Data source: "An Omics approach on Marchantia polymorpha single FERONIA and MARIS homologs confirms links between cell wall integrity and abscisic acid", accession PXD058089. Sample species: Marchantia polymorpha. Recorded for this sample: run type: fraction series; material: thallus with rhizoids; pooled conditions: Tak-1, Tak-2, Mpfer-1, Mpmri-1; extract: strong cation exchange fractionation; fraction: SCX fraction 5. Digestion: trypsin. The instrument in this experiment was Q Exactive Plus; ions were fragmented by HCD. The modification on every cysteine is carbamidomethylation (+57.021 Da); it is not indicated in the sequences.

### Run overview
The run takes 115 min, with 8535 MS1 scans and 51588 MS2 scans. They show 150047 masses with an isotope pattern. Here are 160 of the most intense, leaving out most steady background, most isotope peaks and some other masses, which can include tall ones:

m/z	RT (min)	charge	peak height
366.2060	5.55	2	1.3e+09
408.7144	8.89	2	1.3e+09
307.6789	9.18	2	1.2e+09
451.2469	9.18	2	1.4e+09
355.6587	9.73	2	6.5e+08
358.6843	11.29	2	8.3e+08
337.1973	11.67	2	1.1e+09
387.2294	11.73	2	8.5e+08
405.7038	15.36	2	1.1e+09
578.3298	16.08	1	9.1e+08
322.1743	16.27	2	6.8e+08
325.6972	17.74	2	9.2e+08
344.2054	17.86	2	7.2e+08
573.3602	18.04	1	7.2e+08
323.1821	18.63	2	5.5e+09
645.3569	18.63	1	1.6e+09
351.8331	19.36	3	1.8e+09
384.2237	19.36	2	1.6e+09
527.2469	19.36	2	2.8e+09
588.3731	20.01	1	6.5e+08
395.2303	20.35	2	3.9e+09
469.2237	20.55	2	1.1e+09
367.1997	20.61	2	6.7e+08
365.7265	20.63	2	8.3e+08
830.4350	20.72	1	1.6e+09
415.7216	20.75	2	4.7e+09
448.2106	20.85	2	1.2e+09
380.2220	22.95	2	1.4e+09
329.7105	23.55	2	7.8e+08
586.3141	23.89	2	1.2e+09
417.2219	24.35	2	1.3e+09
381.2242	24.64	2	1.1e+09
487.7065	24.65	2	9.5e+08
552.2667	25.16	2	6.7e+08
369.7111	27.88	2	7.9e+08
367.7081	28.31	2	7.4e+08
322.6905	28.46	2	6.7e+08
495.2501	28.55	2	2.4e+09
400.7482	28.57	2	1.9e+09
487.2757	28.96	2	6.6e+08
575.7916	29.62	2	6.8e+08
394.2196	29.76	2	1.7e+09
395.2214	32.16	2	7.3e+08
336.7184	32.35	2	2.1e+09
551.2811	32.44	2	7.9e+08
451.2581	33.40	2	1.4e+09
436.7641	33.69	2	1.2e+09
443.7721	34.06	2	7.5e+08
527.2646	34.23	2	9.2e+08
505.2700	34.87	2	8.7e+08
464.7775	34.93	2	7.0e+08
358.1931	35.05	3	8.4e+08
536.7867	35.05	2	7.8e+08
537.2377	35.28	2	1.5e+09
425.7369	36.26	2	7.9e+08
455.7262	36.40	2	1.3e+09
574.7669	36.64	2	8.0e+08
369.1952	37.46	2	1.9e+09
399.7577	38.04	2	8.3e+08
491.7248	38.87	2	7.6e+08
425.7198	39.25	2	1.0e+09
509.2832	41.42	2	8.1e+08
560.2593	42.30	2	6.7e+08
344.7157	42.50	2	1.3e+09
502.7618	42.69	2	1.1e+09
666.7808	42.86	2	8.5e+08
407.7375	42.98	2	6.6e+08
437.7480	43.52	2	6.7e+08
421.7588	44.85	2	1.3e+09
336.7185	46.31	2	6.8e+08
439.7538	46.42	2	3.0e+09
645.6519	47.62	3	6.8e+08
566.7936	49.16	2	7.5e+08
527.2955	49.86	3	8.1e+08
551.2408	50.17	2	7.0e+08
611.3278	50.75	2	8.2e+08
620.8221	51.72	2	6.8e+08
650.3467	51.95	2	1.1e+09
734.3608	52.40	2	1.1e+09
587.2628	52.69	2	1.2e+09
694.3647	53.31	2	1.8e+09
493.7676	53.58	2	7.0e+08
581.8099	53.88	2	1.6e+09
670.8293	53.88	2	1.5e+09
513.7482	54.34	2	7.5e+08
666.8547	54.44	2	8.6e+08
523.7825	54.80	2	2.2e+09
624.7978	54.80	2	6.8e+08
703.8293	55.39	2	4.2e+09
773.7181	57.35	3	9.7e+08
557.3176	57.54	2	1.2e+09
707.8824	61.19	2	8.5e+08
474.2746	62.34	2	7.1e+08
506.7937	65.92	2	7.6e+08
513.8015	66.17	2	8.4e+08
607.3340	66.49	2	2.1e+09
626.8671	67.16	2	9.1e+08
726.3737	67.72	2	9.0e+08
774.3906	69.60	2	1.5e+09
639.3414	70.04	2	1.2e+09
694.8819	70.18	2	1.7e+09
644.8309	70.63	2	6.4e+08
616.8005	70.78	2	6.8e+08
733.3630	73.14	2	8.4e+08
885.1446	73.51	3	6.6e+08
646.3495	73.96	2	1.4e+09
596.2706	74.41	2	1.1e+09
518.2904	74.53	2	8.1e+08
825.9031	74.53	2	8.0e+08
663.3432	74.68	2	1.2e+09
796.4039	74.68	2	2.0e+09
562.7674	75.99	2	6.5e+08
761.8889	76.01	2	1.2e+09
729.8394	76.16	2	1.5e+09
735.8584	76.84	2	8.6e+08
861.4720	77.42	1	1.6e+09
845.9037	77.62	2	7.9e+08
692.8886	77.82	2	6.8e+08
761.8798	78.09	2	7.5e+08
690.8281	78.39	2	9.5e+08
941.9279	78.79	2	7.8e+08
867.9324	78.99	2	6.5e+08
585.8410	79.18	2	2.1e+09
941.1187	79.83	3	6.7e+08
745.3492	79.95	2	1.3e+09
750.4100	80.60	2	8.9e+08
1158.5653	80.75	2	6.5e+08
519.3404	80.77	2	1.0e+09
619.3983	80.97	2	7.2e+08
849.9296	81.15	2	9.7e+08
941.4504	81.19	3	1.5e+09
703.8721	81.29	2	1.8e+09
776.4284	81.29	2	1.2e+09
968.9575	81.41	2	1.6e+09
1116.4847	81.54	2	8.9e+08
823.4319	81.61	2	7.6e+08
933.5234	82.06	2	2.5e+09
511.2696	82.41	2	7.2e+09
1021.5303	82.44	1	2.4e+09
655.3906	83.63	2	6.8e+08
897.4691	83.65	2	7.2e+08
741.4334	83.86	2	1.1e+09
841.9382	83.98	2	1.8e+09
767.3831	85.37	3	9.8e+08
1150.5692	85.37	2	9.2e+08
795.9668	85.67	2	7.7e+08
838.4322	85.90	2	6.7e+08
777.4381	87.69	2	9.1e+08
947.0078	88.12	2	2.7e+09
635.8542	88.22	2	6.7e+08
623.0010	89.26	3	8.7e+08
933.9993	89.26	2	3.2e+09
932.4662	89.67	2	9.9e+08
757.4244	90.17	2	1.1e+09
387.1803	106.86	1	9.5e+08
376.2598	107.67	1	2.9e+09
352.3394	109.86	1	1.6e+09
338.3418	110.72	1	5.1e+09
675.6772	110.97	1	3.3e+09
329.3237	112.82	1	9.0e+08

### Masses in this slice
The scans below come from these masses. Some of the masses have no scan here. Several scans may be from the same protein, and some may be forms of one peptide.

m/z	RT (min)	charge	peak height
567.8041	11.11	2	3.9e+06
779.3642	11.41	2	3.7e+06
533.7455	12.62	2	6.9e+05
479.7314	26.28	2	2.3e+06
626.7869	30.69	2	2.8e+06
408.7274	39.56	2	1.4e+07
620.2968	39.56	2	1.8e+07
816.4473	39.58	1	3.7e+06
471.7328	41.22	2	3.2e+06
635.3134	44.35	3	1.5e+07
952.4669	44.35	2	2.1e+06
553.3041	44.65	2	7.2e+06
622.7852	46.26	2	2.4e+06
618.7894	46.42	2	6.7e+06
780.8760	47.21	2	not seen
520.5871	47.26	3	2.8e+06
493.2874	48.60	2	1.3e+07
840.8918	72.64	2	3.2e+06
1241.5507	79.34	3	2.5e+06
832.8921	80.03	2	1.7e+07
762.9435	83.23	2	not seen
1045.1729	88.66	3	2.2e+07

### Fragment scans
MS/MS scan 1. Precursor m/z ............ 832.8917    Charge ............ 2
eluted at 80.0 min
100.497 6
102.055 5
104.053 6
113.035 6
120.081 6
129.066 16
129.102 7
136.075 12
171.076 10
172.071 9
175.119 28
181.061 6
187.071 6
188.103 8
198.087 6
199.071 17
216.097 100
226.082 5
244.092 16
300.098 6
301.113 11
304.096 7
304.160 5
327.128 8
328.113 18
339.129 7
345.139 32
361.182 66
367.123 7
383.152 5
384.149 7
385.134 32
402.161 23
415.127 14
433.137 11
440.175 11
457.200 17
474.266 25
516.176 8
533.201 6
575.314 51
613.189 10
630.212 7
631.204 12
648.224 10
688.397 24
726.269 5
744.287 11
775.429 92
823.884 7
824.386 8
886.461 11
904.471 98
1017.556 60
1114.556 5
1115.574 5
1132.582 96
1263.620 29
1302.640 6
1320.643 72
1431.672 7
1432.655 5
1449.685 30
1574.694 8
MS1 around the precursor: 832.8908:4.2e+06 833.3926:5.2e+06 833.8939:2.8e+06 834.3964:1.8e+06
Best candidate: TNEGMDLESLTIGER (confidence 99%)
Source protein: SEC7 domain-containing protein (Mp_7g11590, A0AAF6BYG9)
Explained peaks:
102.055 → Imm-E
104.053 → Imm-M
175.119 → y1
187.071 → int. EG
188.103 → a2
198.087 → b2-18
199.071 → b2-17
216.097 → b2
226.082 → int. NE-18
244.092 → int. NE
301.113 → int. NEG
304.096 → int. GMD
304.160 → y2
327.128 → b3-18
328.113 → b3-17
345.139 → b3
361.182 → y3
384.149 → b4-18
385.134 → b4-17
402.161 → b4
433.137 → int. EGMD
474.266 → y4
516.176 → b5-17
533.201 → b5
575.314 → y5
630.212 → b6-18
631.204 → b6-17
648.224 → b6
688.397 → y6
744.287 → b7-17
775.429 → y7
823.884 → precursor-18^2
824.386 → precursor-17^2
886.461 → y8-18
904.471 → y8
1017.556 → y9
1132.582 → y10
1263.620 → y11
1302.640 → y12-18
1320.643 → y12
1431.672 → y13-18
1432.655 → y13-17
1449.685 → y13

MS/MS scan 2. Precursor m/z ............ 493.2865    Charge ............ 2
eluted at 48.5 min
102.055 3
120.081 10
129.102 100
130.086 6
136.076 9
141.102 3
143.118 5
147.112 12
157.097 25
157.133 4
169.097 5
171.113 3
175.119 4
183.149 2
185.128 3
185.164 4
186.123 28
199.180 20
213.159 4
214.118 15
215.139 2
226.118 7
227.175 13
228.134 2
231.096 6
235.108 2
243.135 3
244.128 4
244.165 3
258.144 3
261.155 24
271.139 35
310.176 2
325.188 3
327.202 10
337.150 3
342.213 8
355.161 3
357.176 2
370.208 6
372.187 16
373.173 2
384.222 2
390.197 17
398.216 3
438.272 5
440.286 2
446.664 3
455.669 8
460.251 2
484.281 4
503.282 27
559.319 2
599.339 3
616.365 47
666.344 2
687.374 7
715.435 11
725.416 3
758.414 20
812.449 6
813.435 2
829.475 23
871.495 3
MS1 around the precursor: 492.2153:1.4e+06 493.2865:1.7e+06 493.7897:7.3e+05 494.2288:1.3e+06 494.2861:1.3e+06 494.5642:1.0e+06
Best candidate: GVNVLIENK (confidence 99%)
Source protein: SEC7 domain-containing protein (Mp_7g11590, A0AAF6BYG9)
Explained peaks:
102.055 → Imm-E
129.102 → a2
130.086 → y1-17
147.112 → y1
157.097 → b2
185.164 → int. VL-28
186.123 → int. VN-28
199.180 → int. LI-28
213.159 → int. VL
214.118 → int. VN
215.139 → int. IE-28
227.175 → int. LI
243.135 → int. IE
244.128 → y2-17
261.155 → y2
271.139 → b3
327.202 → int. NVL
342.213 → a4
357.176 → int. IEN
370.208 → b4
372.187 → y3-18
373.173 → y3-17
390.197 → y3
440.286 → int. NVLI
484.281 → precursor-18^2
503.282 → y4
599.339 → y5-17
616.365 → y5
715.435 → y6
725.416 → b7
812.449 → y7-17
829.475 → y7

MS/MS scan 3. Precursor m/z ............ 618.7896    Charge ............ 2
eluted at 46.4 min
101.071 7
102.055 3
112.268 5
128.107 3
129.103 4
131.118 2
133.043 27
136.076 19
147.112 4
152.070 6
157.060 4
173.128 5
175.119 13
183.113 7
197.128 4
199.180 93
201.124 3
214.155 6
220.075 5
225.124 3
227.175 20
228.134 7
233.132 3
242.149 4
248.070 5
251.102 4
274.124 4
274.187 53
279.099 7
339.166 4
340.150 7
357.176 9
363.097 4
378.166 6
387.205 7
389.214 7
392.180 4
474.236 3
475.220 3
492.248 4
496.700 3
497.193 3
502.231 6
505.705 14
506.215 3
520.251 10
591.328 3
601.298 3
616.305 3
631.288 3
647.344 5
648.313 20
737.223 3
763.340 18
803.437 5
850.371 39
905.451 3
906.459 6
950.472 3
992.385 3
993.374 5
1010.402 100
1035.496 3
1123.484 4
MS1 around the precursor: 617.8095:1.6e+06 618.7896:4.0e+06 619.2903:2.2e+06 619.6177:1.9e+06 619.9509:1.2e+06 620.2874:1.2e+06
Best candidate: LICSDQMDVR (confidence 99%)
Source protein: SEC7 domain-containing protein (Mp_7g11590, A0AAF6BYG9)
Explained peaks:
101.071 → Imm-Q
133.043 → Imm-C(cam)
175.119 → y1
199.180 → a2
220.075 → int. CS-28
227.175 → b2
248.070 → int. CS
274.124 → int. IC
274.187 → y2
363.097 → int. CSD
387.205 → b3
389.214 → y3
474.236 → b4
496.700 → y8-18^2
497.193 → y8-17^2
505.705 → y8^2
520.251 → y4
631.288 → y5-17
648.313 → y5
763.340 → y6
850.371 → y7
992.385 → y8-18
993.374 → y8-17
1010.402 → y8
1123.484 → y9

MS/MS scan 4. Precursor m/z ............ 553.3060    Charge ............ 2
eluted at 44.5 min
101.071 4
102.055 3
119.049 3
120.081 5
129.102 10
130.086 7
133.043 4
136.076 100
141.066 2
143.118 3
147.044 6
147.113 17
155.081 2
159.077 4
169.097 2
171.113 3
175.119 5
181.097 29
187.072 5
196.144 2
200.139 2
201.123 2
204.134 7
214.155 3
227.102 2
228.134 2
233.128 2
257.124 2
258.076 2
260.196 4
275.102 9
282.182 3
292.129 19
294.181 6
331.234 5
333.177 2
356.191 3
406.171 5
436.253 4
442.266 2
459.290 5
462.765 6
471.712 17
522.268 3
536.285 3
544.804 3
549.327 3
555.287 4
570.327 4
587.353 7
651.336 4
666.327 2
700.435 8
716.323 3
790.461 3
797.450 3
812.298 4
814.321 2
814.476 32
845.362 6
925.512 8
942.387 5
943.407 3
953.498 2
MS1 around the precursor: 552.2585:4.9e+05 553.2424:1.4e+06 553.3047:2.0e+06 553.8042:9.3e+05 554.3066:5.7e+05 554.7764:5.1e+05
Best candidate: YQNLQQALK (confidence 99%)
Source protein: SEC7 domain-containing protein (Mp_7g11590, A0AAF6BYG9)
Explained peaks:
101.071 → Imm-Q
129.102 → y1-18
130.086 → y1-17
136.076 → Imm-Y
147.113 → y1
200.139 → int. NL-28
228.134 → int. NL
257.124 → int. QQ
260.196 → y2
275.102 → b2-17
292.129 → b2
294.181 → y5^2
331.234 → y3
356.191 → int. QNL
406.171 → b3
442.266 → y4-17
459.290 → y4
570.327 → y5-17
587.353 → y5
700.435 → y6
797.450 → y7-17
814.476 → y7
925.512 → y8-17

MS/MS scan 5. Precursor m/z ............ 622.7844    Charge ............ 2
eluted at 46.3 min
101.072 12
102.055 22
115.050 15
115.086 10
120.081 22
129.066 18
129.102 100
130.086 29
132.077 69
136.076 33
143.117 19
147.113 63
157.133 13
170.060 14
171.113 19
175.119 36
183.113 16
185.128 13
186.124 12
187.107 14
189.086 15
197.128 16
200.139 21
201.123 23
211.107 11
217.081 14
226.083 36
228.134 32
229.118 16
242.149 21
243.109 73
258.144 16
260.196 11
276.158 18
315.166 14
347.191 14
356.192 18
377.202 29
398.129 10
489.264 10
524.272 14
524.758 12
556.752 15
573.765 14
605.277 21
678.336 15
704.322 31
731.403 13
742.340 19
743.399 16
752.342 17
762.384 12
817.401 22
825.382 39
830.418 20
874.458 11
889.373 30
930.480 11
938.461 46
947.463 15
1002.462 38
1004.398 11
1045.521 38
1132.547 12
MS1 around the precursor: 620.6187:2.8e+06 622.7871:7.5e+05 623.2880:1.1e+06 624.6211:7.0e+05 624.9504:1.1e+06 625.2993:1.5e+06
Best candidate: NQLM[Oxidation]M[Oxidation]AFTEK (confidence 99%)
Source protein: Uncharacterized protein (Mp_4g18160, A0AAF6BB58)
Explained peaks:
101.072 → Imm-Q
102.055 → Imm-E
120.081 → Imm-F
129.102 → y1-18
130.086 → y1-17
147.113 → y1
226.083 → b2-17
243.109 → b2
258.144 → y2-18
276.158 → y2
356.192 → b3
377.202 → y3
524.272 → y4
556.752 → y9-18^2
742.340 → y6
825.382 → y7-64
889.373 → y7
938.461 → y8-64
1002.462 → y8

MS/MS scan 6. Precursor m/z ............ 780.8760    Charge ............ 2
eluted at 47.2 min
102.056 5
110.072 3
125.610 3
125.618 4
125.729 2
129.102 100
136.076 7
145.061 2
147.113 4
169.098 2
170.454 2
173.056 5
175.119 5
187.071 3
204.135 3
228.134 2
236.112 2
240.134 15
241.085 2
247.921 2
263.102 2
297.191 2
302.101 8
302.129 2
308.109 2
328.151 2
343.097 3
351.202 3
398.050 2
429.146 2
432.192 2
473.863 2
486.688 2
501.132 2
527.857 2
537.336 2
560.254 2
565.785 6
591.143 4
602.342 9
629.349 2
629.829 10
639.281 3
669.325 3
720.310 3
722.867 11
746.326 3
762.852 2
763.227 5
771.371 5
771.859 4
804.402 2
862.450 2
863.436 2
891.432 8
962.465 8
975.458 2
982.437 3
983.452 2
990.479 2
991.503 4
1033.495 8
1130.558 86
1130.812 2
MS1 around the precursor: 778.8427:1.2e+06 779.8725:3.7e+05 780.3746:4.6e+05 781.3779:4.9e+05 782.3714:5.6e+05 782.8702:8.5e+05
Best candidate: DGEKPAASSDQWLR via the M+1 peak (confidence 99%)
Source protein: SEC7 domain-containing protein (Mp_7g11590, A0AAF6BYG9)
Explained peaks:
102.056 → Imm-E
145.061 → a2
169.098 → int. PA
173.056 → b2
175.119 → y1
187.071 → int. GE
240.134 → int. PAA
297.191 → int. KPA
302.101 → b3
565.785 → y10^2
602.342 → y4
629.829 → y11^2
669.325 → b7
722.867 → y13^2
771.371 → precursor-18^2
771.859 → precursor-17^2
804.402 → y6
891.432 → y7
962.465 → y8
1033.495 → y9
1130.558 → y10

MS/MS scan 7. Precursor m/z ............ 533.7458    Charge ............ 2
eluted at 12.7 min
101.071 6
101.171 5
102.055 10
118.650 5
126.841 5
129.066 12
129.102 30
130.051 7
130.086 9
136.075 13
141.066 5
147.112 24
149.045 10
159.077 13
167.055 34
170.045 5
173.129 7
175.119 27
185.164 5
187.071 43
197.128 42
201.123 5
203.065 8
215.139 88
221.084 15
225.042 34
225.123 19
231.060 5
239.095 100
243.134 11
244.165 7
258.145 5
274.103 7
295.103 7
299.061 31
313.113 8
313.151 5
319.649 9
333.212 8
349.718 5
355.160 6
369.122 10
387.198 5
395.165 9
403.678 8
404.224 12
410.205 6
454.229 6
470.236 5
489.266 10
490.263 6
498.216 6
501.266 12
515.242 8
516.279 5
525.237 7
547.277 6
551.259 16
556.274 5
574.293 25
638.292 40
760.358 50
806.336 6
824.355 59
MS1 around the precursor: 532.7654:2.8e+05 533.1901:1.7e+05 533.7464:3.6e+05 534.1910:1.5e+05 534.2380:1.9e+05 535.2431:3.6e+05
Best candidate: EIGESM[Oxidation]TQR (confidence 85%)
Source protein: Uncharacterized protein (Mp_4g18160, A0AAF6BB58)
Explained peaks:
101.071 → Imm-Q
102.055 → a1
175.119 → y1
215.139 → a2
225.123 → b2-18
243.134 → b2
274.103 → int. GES
319.649 → y5^2
387.198 → y3-17
403.678 → y7-18^2
404.224 → y3
498.216 → b5-18
525.237 → precursor-17^2
551.259 → y4
574.293 → y5-64
638.292 → y5
760.358 → y7-64
806.336 → y7-18
824.355 → y7

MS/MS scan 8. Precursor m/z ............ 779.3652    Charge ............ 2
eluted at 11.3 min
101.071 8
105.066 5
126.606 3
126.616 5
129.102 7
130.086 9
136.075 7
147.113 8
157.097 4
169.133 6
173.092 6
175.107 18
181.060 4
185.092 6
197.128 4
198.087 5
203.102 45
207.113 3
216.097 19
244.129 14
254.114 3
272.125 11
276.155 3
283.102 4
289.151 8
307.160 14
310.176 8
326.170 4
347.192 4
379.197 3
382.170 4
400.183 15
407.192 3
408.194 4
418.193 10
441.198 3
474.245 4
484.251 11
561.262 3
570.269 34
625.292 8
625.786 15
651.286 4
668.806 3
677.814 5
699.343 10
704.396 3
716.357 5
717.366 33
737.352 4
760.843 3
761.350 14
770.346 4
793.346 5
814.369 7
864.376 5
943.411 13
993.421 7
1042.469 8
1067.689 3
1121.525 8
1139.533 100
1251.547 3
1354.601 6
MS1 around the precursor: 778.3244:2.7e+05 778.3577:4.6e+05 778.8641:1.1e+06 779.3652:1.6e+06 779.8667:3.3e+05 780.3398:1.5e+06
Best candidate: TTSQPVEDSQHAEK via the M+1 peak (confidence 99%)
Source protein: SEC7 domain-containing protein (Mp_7g11590, A0AAF6BYG9)
Explained peaks:
101.071 → Imm-Q
129.102 → y1-18
130.086 → y1-17
147.113 → y1
169.133 → int. PV-28
175.107 → a2
185.092 → b2-18
197.128 → int. PV
198.087 → int. SQ-18
203.102 → b2
216.097 → int. SQ
272.125 → b3-18
276.155 → y2
326.170 → int. PVE
347.192 → y3
400.183 → b4-18
418.193 → b4
441.198 → int. PVED
484.251 → y4
561.262 → y10-18^2
570.269 → y10^2
625.292 → y11-18^2
625.786 → y11-17^2
668.806 → y12-18^2
677.814 → y12^2
699.343 → y6
770.346 → precursor-17^2
814.369 → y7
943.411 → y8
1121.525 → y10-18
1139.533 → y10

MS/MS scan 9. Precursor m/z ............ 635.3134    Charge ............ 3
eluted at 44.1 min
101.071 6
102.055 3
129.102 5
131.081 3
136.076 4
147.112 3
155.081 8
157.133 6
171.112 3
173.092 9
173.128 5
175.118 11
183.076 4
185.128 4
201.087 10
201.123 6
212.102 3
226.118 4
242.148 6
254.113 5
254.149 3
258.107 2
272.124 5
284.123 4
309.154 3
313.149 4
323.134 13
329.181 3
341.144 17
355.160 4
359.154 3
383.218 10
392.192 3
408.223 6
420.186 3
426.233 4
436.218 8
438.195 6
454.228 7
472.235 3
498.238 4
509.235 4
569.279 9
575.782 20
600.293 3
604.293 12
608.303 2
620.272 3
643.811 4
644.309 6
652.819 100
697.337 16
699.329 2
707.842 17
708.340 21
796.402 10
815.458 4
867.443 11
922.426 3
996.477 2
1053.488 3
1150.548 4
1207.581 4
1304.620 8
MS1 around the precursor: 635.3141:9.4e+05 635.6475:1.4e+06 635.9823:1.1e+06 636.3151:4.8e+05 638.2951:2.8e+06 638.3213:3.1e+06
Best candidate: EAASLQPGPGEAVQADAHR (confidence 99%)
Source protein: SEC7 domain-containing protein (Mp_7g11590, A0AAF6BYG9)
Explained peaks:
101.071 → Imm-Q
102.055 → a1
155.081 → int. PG
171.112 → int. AV
173.092 → a2
173.128 → int. SL-28
175.118 → y1
183.076 → b2-18
201.087 → b2
201.123 → int. SL
212.102 → int. GPG
226.118 → int. QP
242.148 → int. LQ
254.113 → b3-18
258.107 → int. GEA
272.124 → b3
284.123 → int. PGE
309.154 → int. PGPG
329.181 → int. SLQ
341.144 → b4-18
355.160 → int. PGEA
359.154 → b4
383.218 → y3
426.233 → int. SLQP
438.195 → int. PGPGE
454.228 → b5-18
472.235 → b5
498.238 → y4
509.235 → int. PGPGEA
569.279 → y5
575.782 → y11^2
600.293 → b6
604.293 → y12^2
643.811 → y13-18^2
644.309 → y13-17^2
652.819 → y13^2
697.337 → y6
707.842 → y14-18^2
708.340 → y14-17^2
796.402 → y7
867.443 → y8
996.477 → y9
1053.488 → y10
1150.548 → y11
1207.581 → b13
1304.620 → y13

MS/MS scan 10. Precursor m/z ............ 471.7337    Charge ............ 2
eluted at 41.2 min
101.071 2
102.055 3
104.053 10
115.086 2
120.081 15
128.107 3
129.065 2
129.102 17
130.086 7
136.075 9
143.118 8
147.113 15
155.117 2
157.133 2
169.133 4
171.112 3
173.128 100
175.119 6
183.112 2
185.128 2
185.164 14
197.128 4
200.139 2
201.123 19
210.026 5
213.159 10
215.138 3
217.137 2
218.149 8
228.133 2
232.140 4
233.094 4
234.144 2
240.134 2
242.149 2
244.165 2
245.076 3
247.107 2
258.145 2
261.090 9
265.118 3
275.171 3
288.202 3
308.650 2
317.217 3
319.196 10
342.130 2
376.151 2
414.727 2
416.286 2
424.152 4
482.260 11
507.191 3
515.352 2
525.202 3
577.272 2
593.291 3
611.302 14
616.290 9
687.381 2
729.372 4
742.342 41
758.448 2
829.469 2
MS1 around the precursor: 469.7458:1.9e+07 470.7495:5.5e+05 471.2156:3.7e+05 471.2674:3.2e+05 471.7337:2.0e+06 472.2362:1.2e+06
Best candidate: SLMEYTAK (confidence 99%)
Source protein: SEC7 domain-containing protein (Mp_7g11590, A0AAF6BYG9)
Explained peaks:
102.055 → Imm-E
104.053 → Imm-M
129.102 → y1-18
130.086 → y1-17
136.075 → Imm-Y
147.113 → y1
173.128 → a2
183.112 → b2-18
200.139 → y2-18
201.123 → b2
218.149 → y2
233.094 → int. ME-28
247.107 → int. YT-18
261.090 → int. ME
265.118 → int. YT
319.196 → y3
424.152 → int. MEY
482.260 → y4
525.202 → int. MEYT
593.291 → y5-18
611.302 → y5
742.342 → y6

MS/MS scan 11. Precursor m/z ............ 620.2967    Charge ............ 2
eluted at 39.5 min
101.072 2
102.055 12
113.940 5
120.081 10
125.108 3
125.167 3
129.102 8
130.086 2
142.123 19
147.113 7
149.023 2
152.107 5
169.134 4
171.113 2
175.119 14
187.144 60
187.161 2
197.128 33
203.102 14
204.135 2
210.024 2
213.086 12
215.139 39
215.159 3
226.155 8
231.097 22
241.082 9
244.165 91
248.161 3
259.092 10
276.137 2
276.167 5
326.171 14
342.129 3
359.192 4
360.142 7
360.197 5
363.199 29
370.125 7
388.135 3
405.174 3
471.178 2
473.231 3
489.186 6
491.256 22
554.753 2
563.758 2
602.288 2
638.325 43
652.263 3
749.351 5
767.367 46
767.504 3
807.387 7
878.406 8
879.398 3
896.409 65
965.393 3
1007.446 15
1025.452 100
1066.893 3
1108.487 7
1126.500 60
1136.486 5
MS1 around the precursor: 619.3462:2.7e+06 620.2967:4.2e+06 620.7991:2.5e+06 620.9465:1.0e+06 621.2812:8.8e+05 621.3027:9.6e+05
Best candidate: ITEEEFQSTR (confidence 99%)
Source protein: Uncharacterized protein (Mp_4g18160, A0AAF6BB58)
Explained peaks:
101.072 → Imm-Q
102.055 → Imm-E
120.081 → Imm-F
175.119 → y1
187.144 → a2
197.128 → b2-18
203.102 → int. TE-28
213.086 → int. TE-18
215.139 → b2
231.097 → int. TE
241.082 → int. EE-18
259.092 → int. EE
276.167 → y2
326.171 → b3-18
342.129 → int. TEE-18
360.142 → int. TEE
363.199 → y3
370.125 → int. EEE-18
388.135 → int. EEE
405.174 → int. EFQ
489.186 → int. TEEE
491.256 → y4
554.753 → y9-18^2
563.758 → y9^2
638.325 → y5
749.351 → y6-18
767.367 → y6
878.406 → y7-18
896.409 → y7
1007.446 → y8-18
1025.452 → y8
1108.487 → y9-18
1126.500 → y9

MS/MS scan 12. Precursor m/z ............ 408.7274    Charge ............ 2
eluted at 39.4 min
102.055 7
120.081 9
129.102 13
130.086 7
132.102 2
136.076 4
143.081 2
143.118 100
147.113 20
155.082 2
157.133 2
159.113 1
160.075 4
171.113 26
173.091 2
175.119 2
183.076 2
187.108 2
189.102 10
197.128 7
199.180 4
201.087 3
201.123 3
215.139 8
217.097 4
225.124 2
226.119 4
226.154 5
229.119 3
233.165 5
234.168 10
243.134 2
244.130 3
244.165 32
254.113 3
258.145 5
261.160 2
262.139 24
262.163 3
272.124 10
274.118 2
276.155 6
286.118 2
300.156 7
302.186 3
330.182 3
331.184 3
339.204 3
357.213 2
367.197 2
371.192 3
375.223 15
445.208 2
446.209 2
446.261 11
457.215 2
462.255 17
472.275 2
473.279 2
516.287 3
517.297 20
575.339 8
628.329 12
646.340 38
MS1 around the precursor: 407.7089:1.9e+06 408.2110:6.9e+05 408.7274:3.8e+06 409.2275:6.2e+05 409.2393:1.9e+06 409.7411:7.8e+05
Best candidate: GLEAALDK (confidence 99%)
Source protein: SEC7 domain-containing protein (Mp_7g11590, A0AAF6BYG9)
Explained peaks:
102.055 → Imm-E
129.102 → y1-18
130.086 → y1-17
143.081 → int. AA
143.118 → a2
147.113 → y1
171.113 → b2
173.091 → int. EA-28
183.076 → int. EA-18
201.087 → int. EA
201.123 → int. LD-28
215.139 → int. LE-28
225.124 → int. LE-18
229.119 → int. LD
243.134 → int. LE
244.130 → y2-18
254.113 → int. EAA-18
262.139 → y2
272.124 → int. EAA
300.156 → b3
357.213 → y3-18
371.192 → b4
375.223 → y3
446.261 → y4
517.297 → y5
628.329 → y6-18
646.340 → y6

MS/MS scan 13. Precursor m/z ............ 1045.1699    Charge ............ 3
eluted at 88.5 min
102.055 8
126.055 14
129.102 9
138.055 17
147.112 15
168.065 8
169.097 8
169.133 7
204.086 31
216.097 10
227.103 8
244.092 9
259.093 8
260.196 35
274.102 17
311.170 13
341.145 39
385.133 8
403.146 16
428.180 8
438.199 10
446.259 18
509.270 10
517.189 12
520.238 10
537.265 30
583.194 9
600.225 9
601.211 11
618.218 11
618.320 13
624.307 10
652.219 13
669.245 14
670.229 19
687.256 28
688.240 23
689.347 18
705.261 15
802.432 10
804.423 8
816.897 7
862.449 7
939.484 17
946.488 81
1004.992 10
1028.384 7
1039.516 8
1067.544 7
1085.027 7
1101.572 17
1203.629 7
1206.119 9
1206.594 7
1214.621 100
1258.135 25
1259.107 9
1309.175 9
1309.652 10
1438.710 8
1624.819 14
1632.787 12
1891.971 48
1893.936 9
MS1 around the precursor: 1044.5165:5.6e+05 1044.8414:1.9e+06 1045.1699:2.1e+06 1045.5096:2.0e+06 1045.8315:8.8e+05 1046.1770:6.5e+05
Best candidate: SGEENTSPENPVPAVSVEELQHLAGDADIK via the M+1 peak (confidence 99%)
Source protein: SEC7 domain-containing protein (Mp_7g11590, A0AAF6BYG9)
Explained peaks:
102.055 → Imm-E
129.102 → y1-18
147.112 → y1
169.097 → int. PA
216.097 → int. NT
227.103 → int. PE
244.092 → int. EN
259.093 → int. EE
260.196 → y2
274.102 → b3
311.170 → int. NPV
341.145 → int. PEN
385.133 → b4-18
403.146 → b4
428.180 → int. SPEN
438.199 → int. PENP
446.259 → y4
517.189 → b5
537.265 → int. PENPV
600.225 → b6-18
601.211 → b6-17
687.256 → b7-18
688.240 → b7-17
689.347 → y7
705.261 → b7
802.432 → y8
862.449 → y16^2
939.484 → y9
946.488 → y18^2
1028.384 → b10-17
1067.544 → y10
1101.572 → y21^2
1206.119 → y23-17^2
1214.621 → y23^2
1258.135 → y24^2
1309.652 → y12
1438.710 → y13
1624.819 → y15
1891.971 → y18

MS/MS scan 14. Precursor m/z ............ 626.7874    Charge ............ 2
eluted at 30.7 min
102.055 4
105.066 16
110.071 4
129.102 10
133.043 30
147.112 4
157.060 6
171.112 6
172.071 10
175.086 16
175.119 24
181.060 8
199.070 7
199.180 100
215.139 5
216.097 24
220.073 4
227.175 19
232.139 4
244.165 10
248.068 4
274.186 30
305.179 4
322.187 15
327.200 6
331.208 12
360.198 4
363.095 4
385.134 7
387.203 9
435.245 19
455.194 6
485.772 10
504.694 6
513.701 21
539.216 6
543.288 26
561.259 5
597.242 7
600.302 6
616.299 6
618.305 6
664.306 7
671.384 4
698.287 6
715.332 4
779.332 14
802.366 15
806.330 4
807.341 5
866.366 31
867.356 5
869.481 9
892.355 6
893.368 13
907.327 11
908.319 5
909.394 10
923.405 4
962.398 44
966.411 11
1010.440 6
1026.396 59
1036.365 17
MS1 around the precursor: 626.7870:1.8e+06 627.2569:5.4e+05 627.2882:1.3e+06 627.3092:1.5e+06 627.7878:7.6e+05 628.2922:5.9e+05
Relative to scan 3, this peptide measures about 16.00 Da heavier. Recurring here: scan 3's b2, b3, y1 and y2. Moved by the same mass, divided by the ion's charge: that scan's y5 to 664.306, y6 to 779.332, y7 to 866.366, y8 to 1026.396, y8^2 to 513.701.
Best candidate: LICSDQM[Oxidation]DVR (confidence 99%)
Source protein: SEC7 domain-containing protein (Mp_7g11590, A0AAF6BYG9)
Explained peaks:
133.043 → Imm-C(cam)
175.119 → y1
199.180 → a2
227.175 → b2
274.186 → y2
363.095 → int. CSD
387.203 → b3
504.694 → y8-18^2
513.701 → y8^2
664.306 → y5
715.332 → y6-64
779.332 → y6
802.366 → y7-64
866.366 → y7
962.398 → y8-64
1026.396 → y8

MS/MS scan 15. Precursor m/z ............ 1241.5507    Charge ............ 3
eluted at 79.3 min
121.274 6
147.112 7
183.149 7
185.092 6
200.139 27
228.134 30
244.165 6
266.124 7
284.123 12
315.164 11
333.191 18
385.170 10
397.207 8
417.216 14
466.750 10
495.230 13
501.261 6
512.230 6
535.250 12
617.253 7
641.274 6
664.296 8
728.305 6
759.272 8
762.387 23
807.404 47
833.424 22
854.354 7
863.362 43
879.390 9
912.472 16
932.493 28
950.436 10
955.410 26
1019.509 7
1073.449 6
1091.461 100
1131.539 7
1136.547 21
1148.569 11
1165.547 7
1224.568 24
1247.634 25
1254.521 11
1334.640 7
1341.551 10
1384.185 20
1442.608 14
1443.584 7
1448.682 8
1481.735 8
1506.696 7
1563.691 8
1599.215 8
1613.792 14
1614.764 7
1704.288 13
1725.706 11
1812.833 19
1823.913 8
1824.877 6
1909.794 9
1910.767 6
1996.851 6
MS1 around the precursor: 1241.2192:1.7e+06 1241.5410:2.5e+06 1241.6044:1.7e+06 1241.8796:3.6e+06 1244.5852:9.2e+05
Best candidate: HQQTPAVAVSEVSFTDDPSPGETSYPDNTESDWK via the M+1 peak (confidence 99%)
Source protein: SEC7 domain-containing protein (Mp_7g11590, A0AAF6BYG9)
Explained peaks:
147.112 → y1
185.092 → int. PS
266.124 → b2
284.123 → int. PGE
333.191 → y2
385.170 → int. PGET
417.216 → b8^2
466.750 → b9^2
495.230 → b4
501.261 → b10-18^2
535.250 → y4
664.296 → y5
762.387 → b7
833.424 → b8
854.354 → y15-18^2
863.362 → y15^2
879.390 → y7
932.493 → b9
955.410 → y17^2
1073.449 → y9-18
1091.461 → y9
1131.539 → b11-17
1148.569 → b11
1247.634 → b12
1254.521 → y10
1341.551 → y11
1442.608 → y12
1481.735 → b14
1725.706 → y15
1812.833 → b17
1909.794 → y17

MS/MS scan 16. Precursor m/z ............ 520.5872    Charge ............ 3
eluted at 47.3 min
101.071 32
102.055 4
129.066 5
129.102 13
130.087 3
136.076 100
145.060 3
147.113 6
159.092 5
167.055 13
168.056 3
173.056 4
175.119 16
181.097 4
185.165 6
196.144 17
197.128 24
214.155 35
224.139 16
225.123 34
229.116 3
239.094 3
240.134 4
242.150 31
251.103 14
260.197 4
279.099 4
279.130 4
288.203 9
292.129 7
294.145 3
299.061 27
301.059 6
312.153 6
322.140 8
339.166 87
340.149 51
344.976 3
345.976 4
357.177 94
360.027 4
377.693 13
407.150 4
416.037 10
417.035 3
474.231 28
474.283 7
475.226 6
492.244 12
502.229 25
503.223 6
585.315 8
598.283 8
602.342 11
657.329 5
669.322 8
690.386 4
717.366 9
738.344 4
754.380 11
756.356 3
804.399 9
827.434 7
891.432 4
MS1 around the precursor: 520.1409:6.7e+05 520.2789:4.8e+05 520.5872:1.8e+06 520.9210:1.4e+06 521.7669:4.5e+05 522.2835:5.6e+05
Best candidate: DGEKPAASSDQWLR (confidence 90%)
Source protein: SEC7 domain-containing protein (Mp_7g11590, A0AAF6BYG9)
Explained peaks:
101.071 → Imm-Q
102.055 → Imm-E
145.060 → a2
159.092 → Imm-W
173.056 → b2
175.119 → y1
288.203 → y2
474.283 → y3
585.315 → y4-17
598.283 → b6
602.342 → y4
669.322 → b7
717.366 → y5
738.344 → b8-18
756.356 → b8
804.399 → y6
891.432 → y7

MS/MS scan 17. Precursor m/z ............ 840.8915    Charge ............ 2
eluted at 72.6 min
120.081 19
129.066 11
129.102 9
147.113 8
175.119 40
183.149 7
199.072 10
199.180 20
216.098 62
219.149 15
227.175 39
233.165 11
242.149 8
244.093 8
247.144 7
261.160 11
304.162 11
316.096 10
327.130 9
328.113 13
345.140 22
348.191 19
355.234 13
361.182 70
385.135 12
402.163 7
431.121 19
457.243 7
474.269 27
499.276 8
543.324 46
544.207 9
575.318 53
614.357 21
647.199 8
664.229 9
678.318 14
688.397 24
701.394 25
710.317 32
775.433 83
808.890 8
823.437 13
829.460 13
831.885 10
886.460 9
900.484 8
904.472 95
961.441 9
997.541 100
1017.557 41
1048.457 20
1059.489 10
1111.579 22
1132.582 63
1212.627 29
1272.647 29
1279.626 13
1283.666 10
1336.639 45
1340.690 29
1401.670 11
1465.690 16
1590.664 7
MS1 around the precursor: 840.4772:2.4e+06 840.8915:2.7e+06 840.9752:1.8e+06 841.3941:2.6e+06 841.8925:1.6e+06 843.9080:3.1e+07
Compared with scan 1, the neutral mass is about 16.00 Da heavier. Shared peaks include that scan's y3, y4, y5, y6, y7, y8, y9 and y10. Moved by the same mass: scan 1's b6 to 664.229, y11 to 1279.626, y12 to 1336.639, y13 to 1465.690.
Best candidate: TNEGM[Oxidation]DLESLTIGER (confidence 99%)
Source protein: SEC7 domain-containing protein (Mp_7g11590, A0AAF6BYG9)
Explained peaks:
175.119 → y1
199.072 → b2-17
216.098 → b2
244.093 → int. NE
304.162 → y2
327.130 → b3-18
328.113 → b3-17
345.140 → b3
361.182 → y3
385.135 → b4-17
402.163 → b4
457.243 → y4-17
474.269 → y4
575.318 → y5
647.199 → b6-17
664.229 → b6
688.397 → y6
775.433 → y7
808.890 → precursor-64^2
831.885 → precursor-18^2
886.460 → y8-18
904.472 → y8
1017.557 → y9
1132.582 → y10
1272.647 → y12-64
1279.626 → y11
1336.639 → y12
1465.690 → y13
Probably co-isolated: LLIGATNPAQSAPGTIR [z=2] - b2 227.175, y5 543.324, y7 701.394, y9 900.484, y10 997.541, y11 1111.579, y12 1212.627, y13 1283.666, y14 1340.690

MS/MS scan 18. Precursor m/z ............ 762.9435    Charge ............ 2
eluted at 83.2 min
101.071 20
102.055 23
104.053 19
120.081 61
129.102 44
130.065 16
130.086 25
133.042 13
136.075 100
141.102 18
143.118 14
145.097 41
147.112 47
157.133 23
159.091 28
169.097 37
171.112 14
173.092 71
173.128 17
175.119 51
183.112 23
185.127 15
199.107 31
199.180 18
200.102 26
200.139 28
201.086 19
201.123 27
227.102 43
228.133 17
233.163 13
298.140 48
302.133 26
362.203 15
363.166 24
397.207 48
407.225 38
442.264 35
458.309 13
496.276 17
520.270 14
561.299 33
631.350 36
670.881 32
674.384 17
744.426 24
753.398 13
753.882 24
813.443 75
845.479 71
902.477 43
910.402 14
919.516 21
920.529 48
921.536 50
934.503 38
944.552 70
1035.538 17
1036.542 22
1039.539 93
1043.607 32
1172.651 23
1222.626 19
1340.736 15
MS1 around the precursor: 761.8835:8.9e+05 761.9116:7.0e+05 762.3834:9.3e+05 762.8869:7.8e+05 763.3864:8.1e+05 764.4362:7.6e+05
Best candidate: ALPAEVVTLTNLQR (confidence 99%)
Source protein: Ubiquitin-like domain-containing protein (AXG93_285s1340, A0A176VS16)
Explained peaks:
101.071 → Imm-Q
102.055 → Imm-E
157.133 → a2
175.119 → y1
185.127 → b2
631.350 → y5
670.881 → y12^2
744.426 → y6
845.479 → y7
944.552 → y8
1043.607 → y9
1172.651 → y10
1340.736 → y12

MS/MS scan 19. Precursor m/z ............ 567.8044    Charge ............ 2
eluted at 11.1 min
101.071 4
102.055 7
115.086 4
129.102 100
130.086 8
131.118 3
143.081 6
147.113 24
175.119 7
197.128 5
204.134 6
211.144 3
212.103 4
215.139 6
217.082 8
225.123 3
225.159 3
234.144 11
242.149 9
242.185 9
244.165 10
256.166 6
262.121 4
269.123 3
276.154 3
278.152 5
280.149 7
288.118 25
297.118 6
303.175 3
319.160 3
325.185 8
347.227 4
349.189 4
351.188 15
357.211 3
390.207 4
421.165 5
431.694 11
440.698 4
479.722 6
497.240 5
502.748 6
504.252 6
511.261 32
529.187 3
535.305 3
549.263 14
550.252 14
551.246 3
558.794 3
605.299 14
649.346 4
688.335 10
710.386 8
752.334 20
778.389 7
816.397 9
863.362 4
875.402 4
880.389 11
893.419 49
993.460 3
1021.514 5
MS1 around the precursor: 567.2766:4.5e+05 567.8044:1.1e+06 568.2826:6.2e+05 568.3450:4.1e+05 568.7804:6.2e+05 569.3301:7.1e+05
Best candidate: LKDENSTLSK (confidence 99%)
Source protein: SEC7 domain-containing protein (Mp_7g11590, A0AAF6BYG9)
Explained peaks:
102.055 → Imm-E
129.102 → y1-18
130.086 → y1-17
147.113 → y1
225.159 → b2-17
234.144 → y2
242.185 → b2
347.227 → y3
357.211 → b3
502.748 → y9-17^2
511.261 → y9^2
535.305 → y5
558.794 → precursor-18^2
649.346 → y6
778.389 → y7
875.402 → y8-18
893.419 → y8
1021.514 → y9
Probably co-isolated: AALQM[Oxidation]TNSQR [z=2] - b2 143.081, y1 175.119, b3 256.166, y2 303.175, y3 390.207, y4 504.252, y5 605.299, y6 752.334, y7 880.389

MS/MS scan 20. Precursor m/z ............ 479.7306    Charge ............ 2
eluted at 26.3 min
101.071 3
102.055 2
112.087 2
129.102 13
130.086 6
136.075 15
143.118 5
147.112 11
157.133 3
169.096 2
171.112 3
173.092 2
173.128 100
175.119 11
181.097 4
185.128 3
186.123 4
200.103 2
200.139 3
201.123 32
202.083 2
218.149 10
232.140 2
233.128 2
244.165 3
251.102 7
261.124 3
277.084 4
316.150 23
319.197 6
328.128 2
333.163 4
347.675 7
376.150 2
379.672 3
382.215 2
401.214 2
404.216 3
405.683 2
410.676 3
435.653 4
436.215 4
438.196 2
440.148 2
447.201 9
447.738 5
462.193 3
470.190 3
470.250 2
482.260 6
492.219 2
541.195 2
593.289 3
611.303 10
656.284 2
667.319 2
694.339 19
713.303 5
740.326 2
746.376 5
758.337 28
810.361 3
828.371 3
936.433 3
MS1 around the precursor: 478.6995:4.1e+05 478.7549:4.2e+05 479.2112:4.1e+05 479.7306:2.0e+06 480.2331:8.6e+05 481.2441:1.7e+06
Compared with scan 10, the neutral mass is about 15.99 Da heavier. The peaks in common include that scan's b2, y1, y2, y3, y4 and y5. Moved by the same mass: scan 10's y6 to 758.337.
Best candidate: SLM[Oxidation]EYTAK (confidence 99%)
Source protein: SEC7 domain-containing protein (Mp_7g11590, A0AAF6BYG9)
Explained peaks:
102.055 → Imm-E
129.102 → y1-18
130.086 → y1-17
136.075 → Imm-Y
147.112 → y1
173.092 → int. TA
173.128 → a2
200.139 → y2-18
201.123 → b2
218.149 → y2
261.124 → int. LM[Oxidation]
277.084 → int. M[Oxidation]E
319.197 → y3
347.675 → y6-64^2
379.672 → y6^2
404.216 → y7-64^2
436.215 → y7^2
440.148 → int. M[Oxidation]EY
482.260 → y4
541.195 → int. M[Oxidation]EYT
593.289 → y5-18
611.303 → y5
694.339 → y6-64
740.326 → y6-18
758.337 → y6

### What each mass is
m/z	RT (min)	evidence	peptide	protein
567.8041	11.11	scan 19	LKDENSTLSK	SEC7 domain-containing protein (A0AAF6BYG9)
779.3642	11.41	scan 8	TTSQPVEDSQHAEK via the M+1 peak	SEC7 domain-containing protein (A0AAF6BYG9)
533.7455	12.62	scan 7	EIGESM[Oxidation]TQR	Uncharacterized protein (A0AAF6BB58)
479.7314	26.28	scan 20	SLM[Oxidation]EYTAK	SEC7 domain-containing protein (A0AAF6BYG9)
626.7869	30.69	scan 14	LICSDQM[Oxidation]DVR	SEC7 domain-containing protein (A0AAF6BYG9)
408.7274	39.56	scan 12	GLEAALDK	SEC7 domain-containing protein (A0AAF6BYG9)
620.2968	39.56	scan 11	ITEEEFQSTR	Uncharacterized protein (A0AAF6BB58)
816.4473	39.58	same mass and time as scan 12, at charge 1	GLEAALDK	SEC7 domain-containing protein (A0AAF6BYG9)
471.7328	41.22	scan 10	SLMEYTAK	SEC7 domain-containing protein (A0AAF6BYG9)
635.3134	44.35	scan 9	EAASLQPGPGEAVQADAHR	SEC7 domain-containing protein (A0AAF6BYG9)
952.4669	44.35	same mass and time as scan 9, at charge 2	EAASLQPGPGEAVQADAHR	SEC7 domain-containing protein (A0AAF6BYG9)
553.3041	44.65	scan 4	YQNLQQALK	SEC7 domain-containing protein (A0AAF6BYG9)
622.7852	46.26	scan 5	NQLM[Oxidation]M[Oxidation]AFTEK	Uncharacterized protein (A0AAF6BB58)
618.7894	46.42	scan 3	LICSDQMDVR	SEC7 domain-containing protein (A0AAF6BYG9)
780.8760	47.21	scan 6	DGEKPAASSDQWLR via the M+1 peak	SEC7 domain-containing protein (A0AAF6BYG9)
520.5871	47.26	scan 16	DGEKPAASSDQWLR	SEC7 domain-containing protein (A0AAF6BYG9)
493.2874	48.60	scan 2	GVNVLIENK	SEC7 domain-containing protein (A0AAF6BYG9)
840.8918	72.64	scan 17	TNEGM[Oxidation]DLESLTIGER	SEC7 domain-containing protein (A0AAF6BYG9)
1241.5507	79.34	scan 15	HQQTPAVAVSEVSFTDDPSPGETSYPDNTESDWK via the M+1 peak	SEC7 domain-containing protein (A0AAF6BYG9)
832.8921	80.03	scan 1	TNEGMDLESLTIGER	SEC7 domain-containing protein (A0AAF6BYG9)
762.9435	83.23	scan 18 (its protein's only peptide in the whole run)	ALPAEVVTLTNLQR	Ubiquitin-like domain-containing protein (A0A176VS16) (rests on one peptide)
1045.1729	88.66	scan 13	SGEENTSPENPVPAVSVEELQHLAGDADIK via the M+1 peak	SEC7 domain-containing protein (A0AAF6BYG9)

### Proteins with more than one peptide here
- Scans 1, 2, 3, 4, 6, 8, 9, 10, 12, 13, 14, 15, 16, 17, 19 and 20: 12 peptides of SEC7 domain-containing protein (Mp_7g11590, A0AAF6BYG9). These scans cover residues 25-33, 282-333, 343-357, 553-594, 629-637, 795-804, 1327-1340, 1731-1749 and 1787-1796 of its 1835 residues.
- Scans 5, 7 and 11: 3 peptides of Uncharacterized protein (Mp_4g18160, A0AAF6BB58). These scans cover residues 273-282, 293-301 and 396-405 of its 422 residues.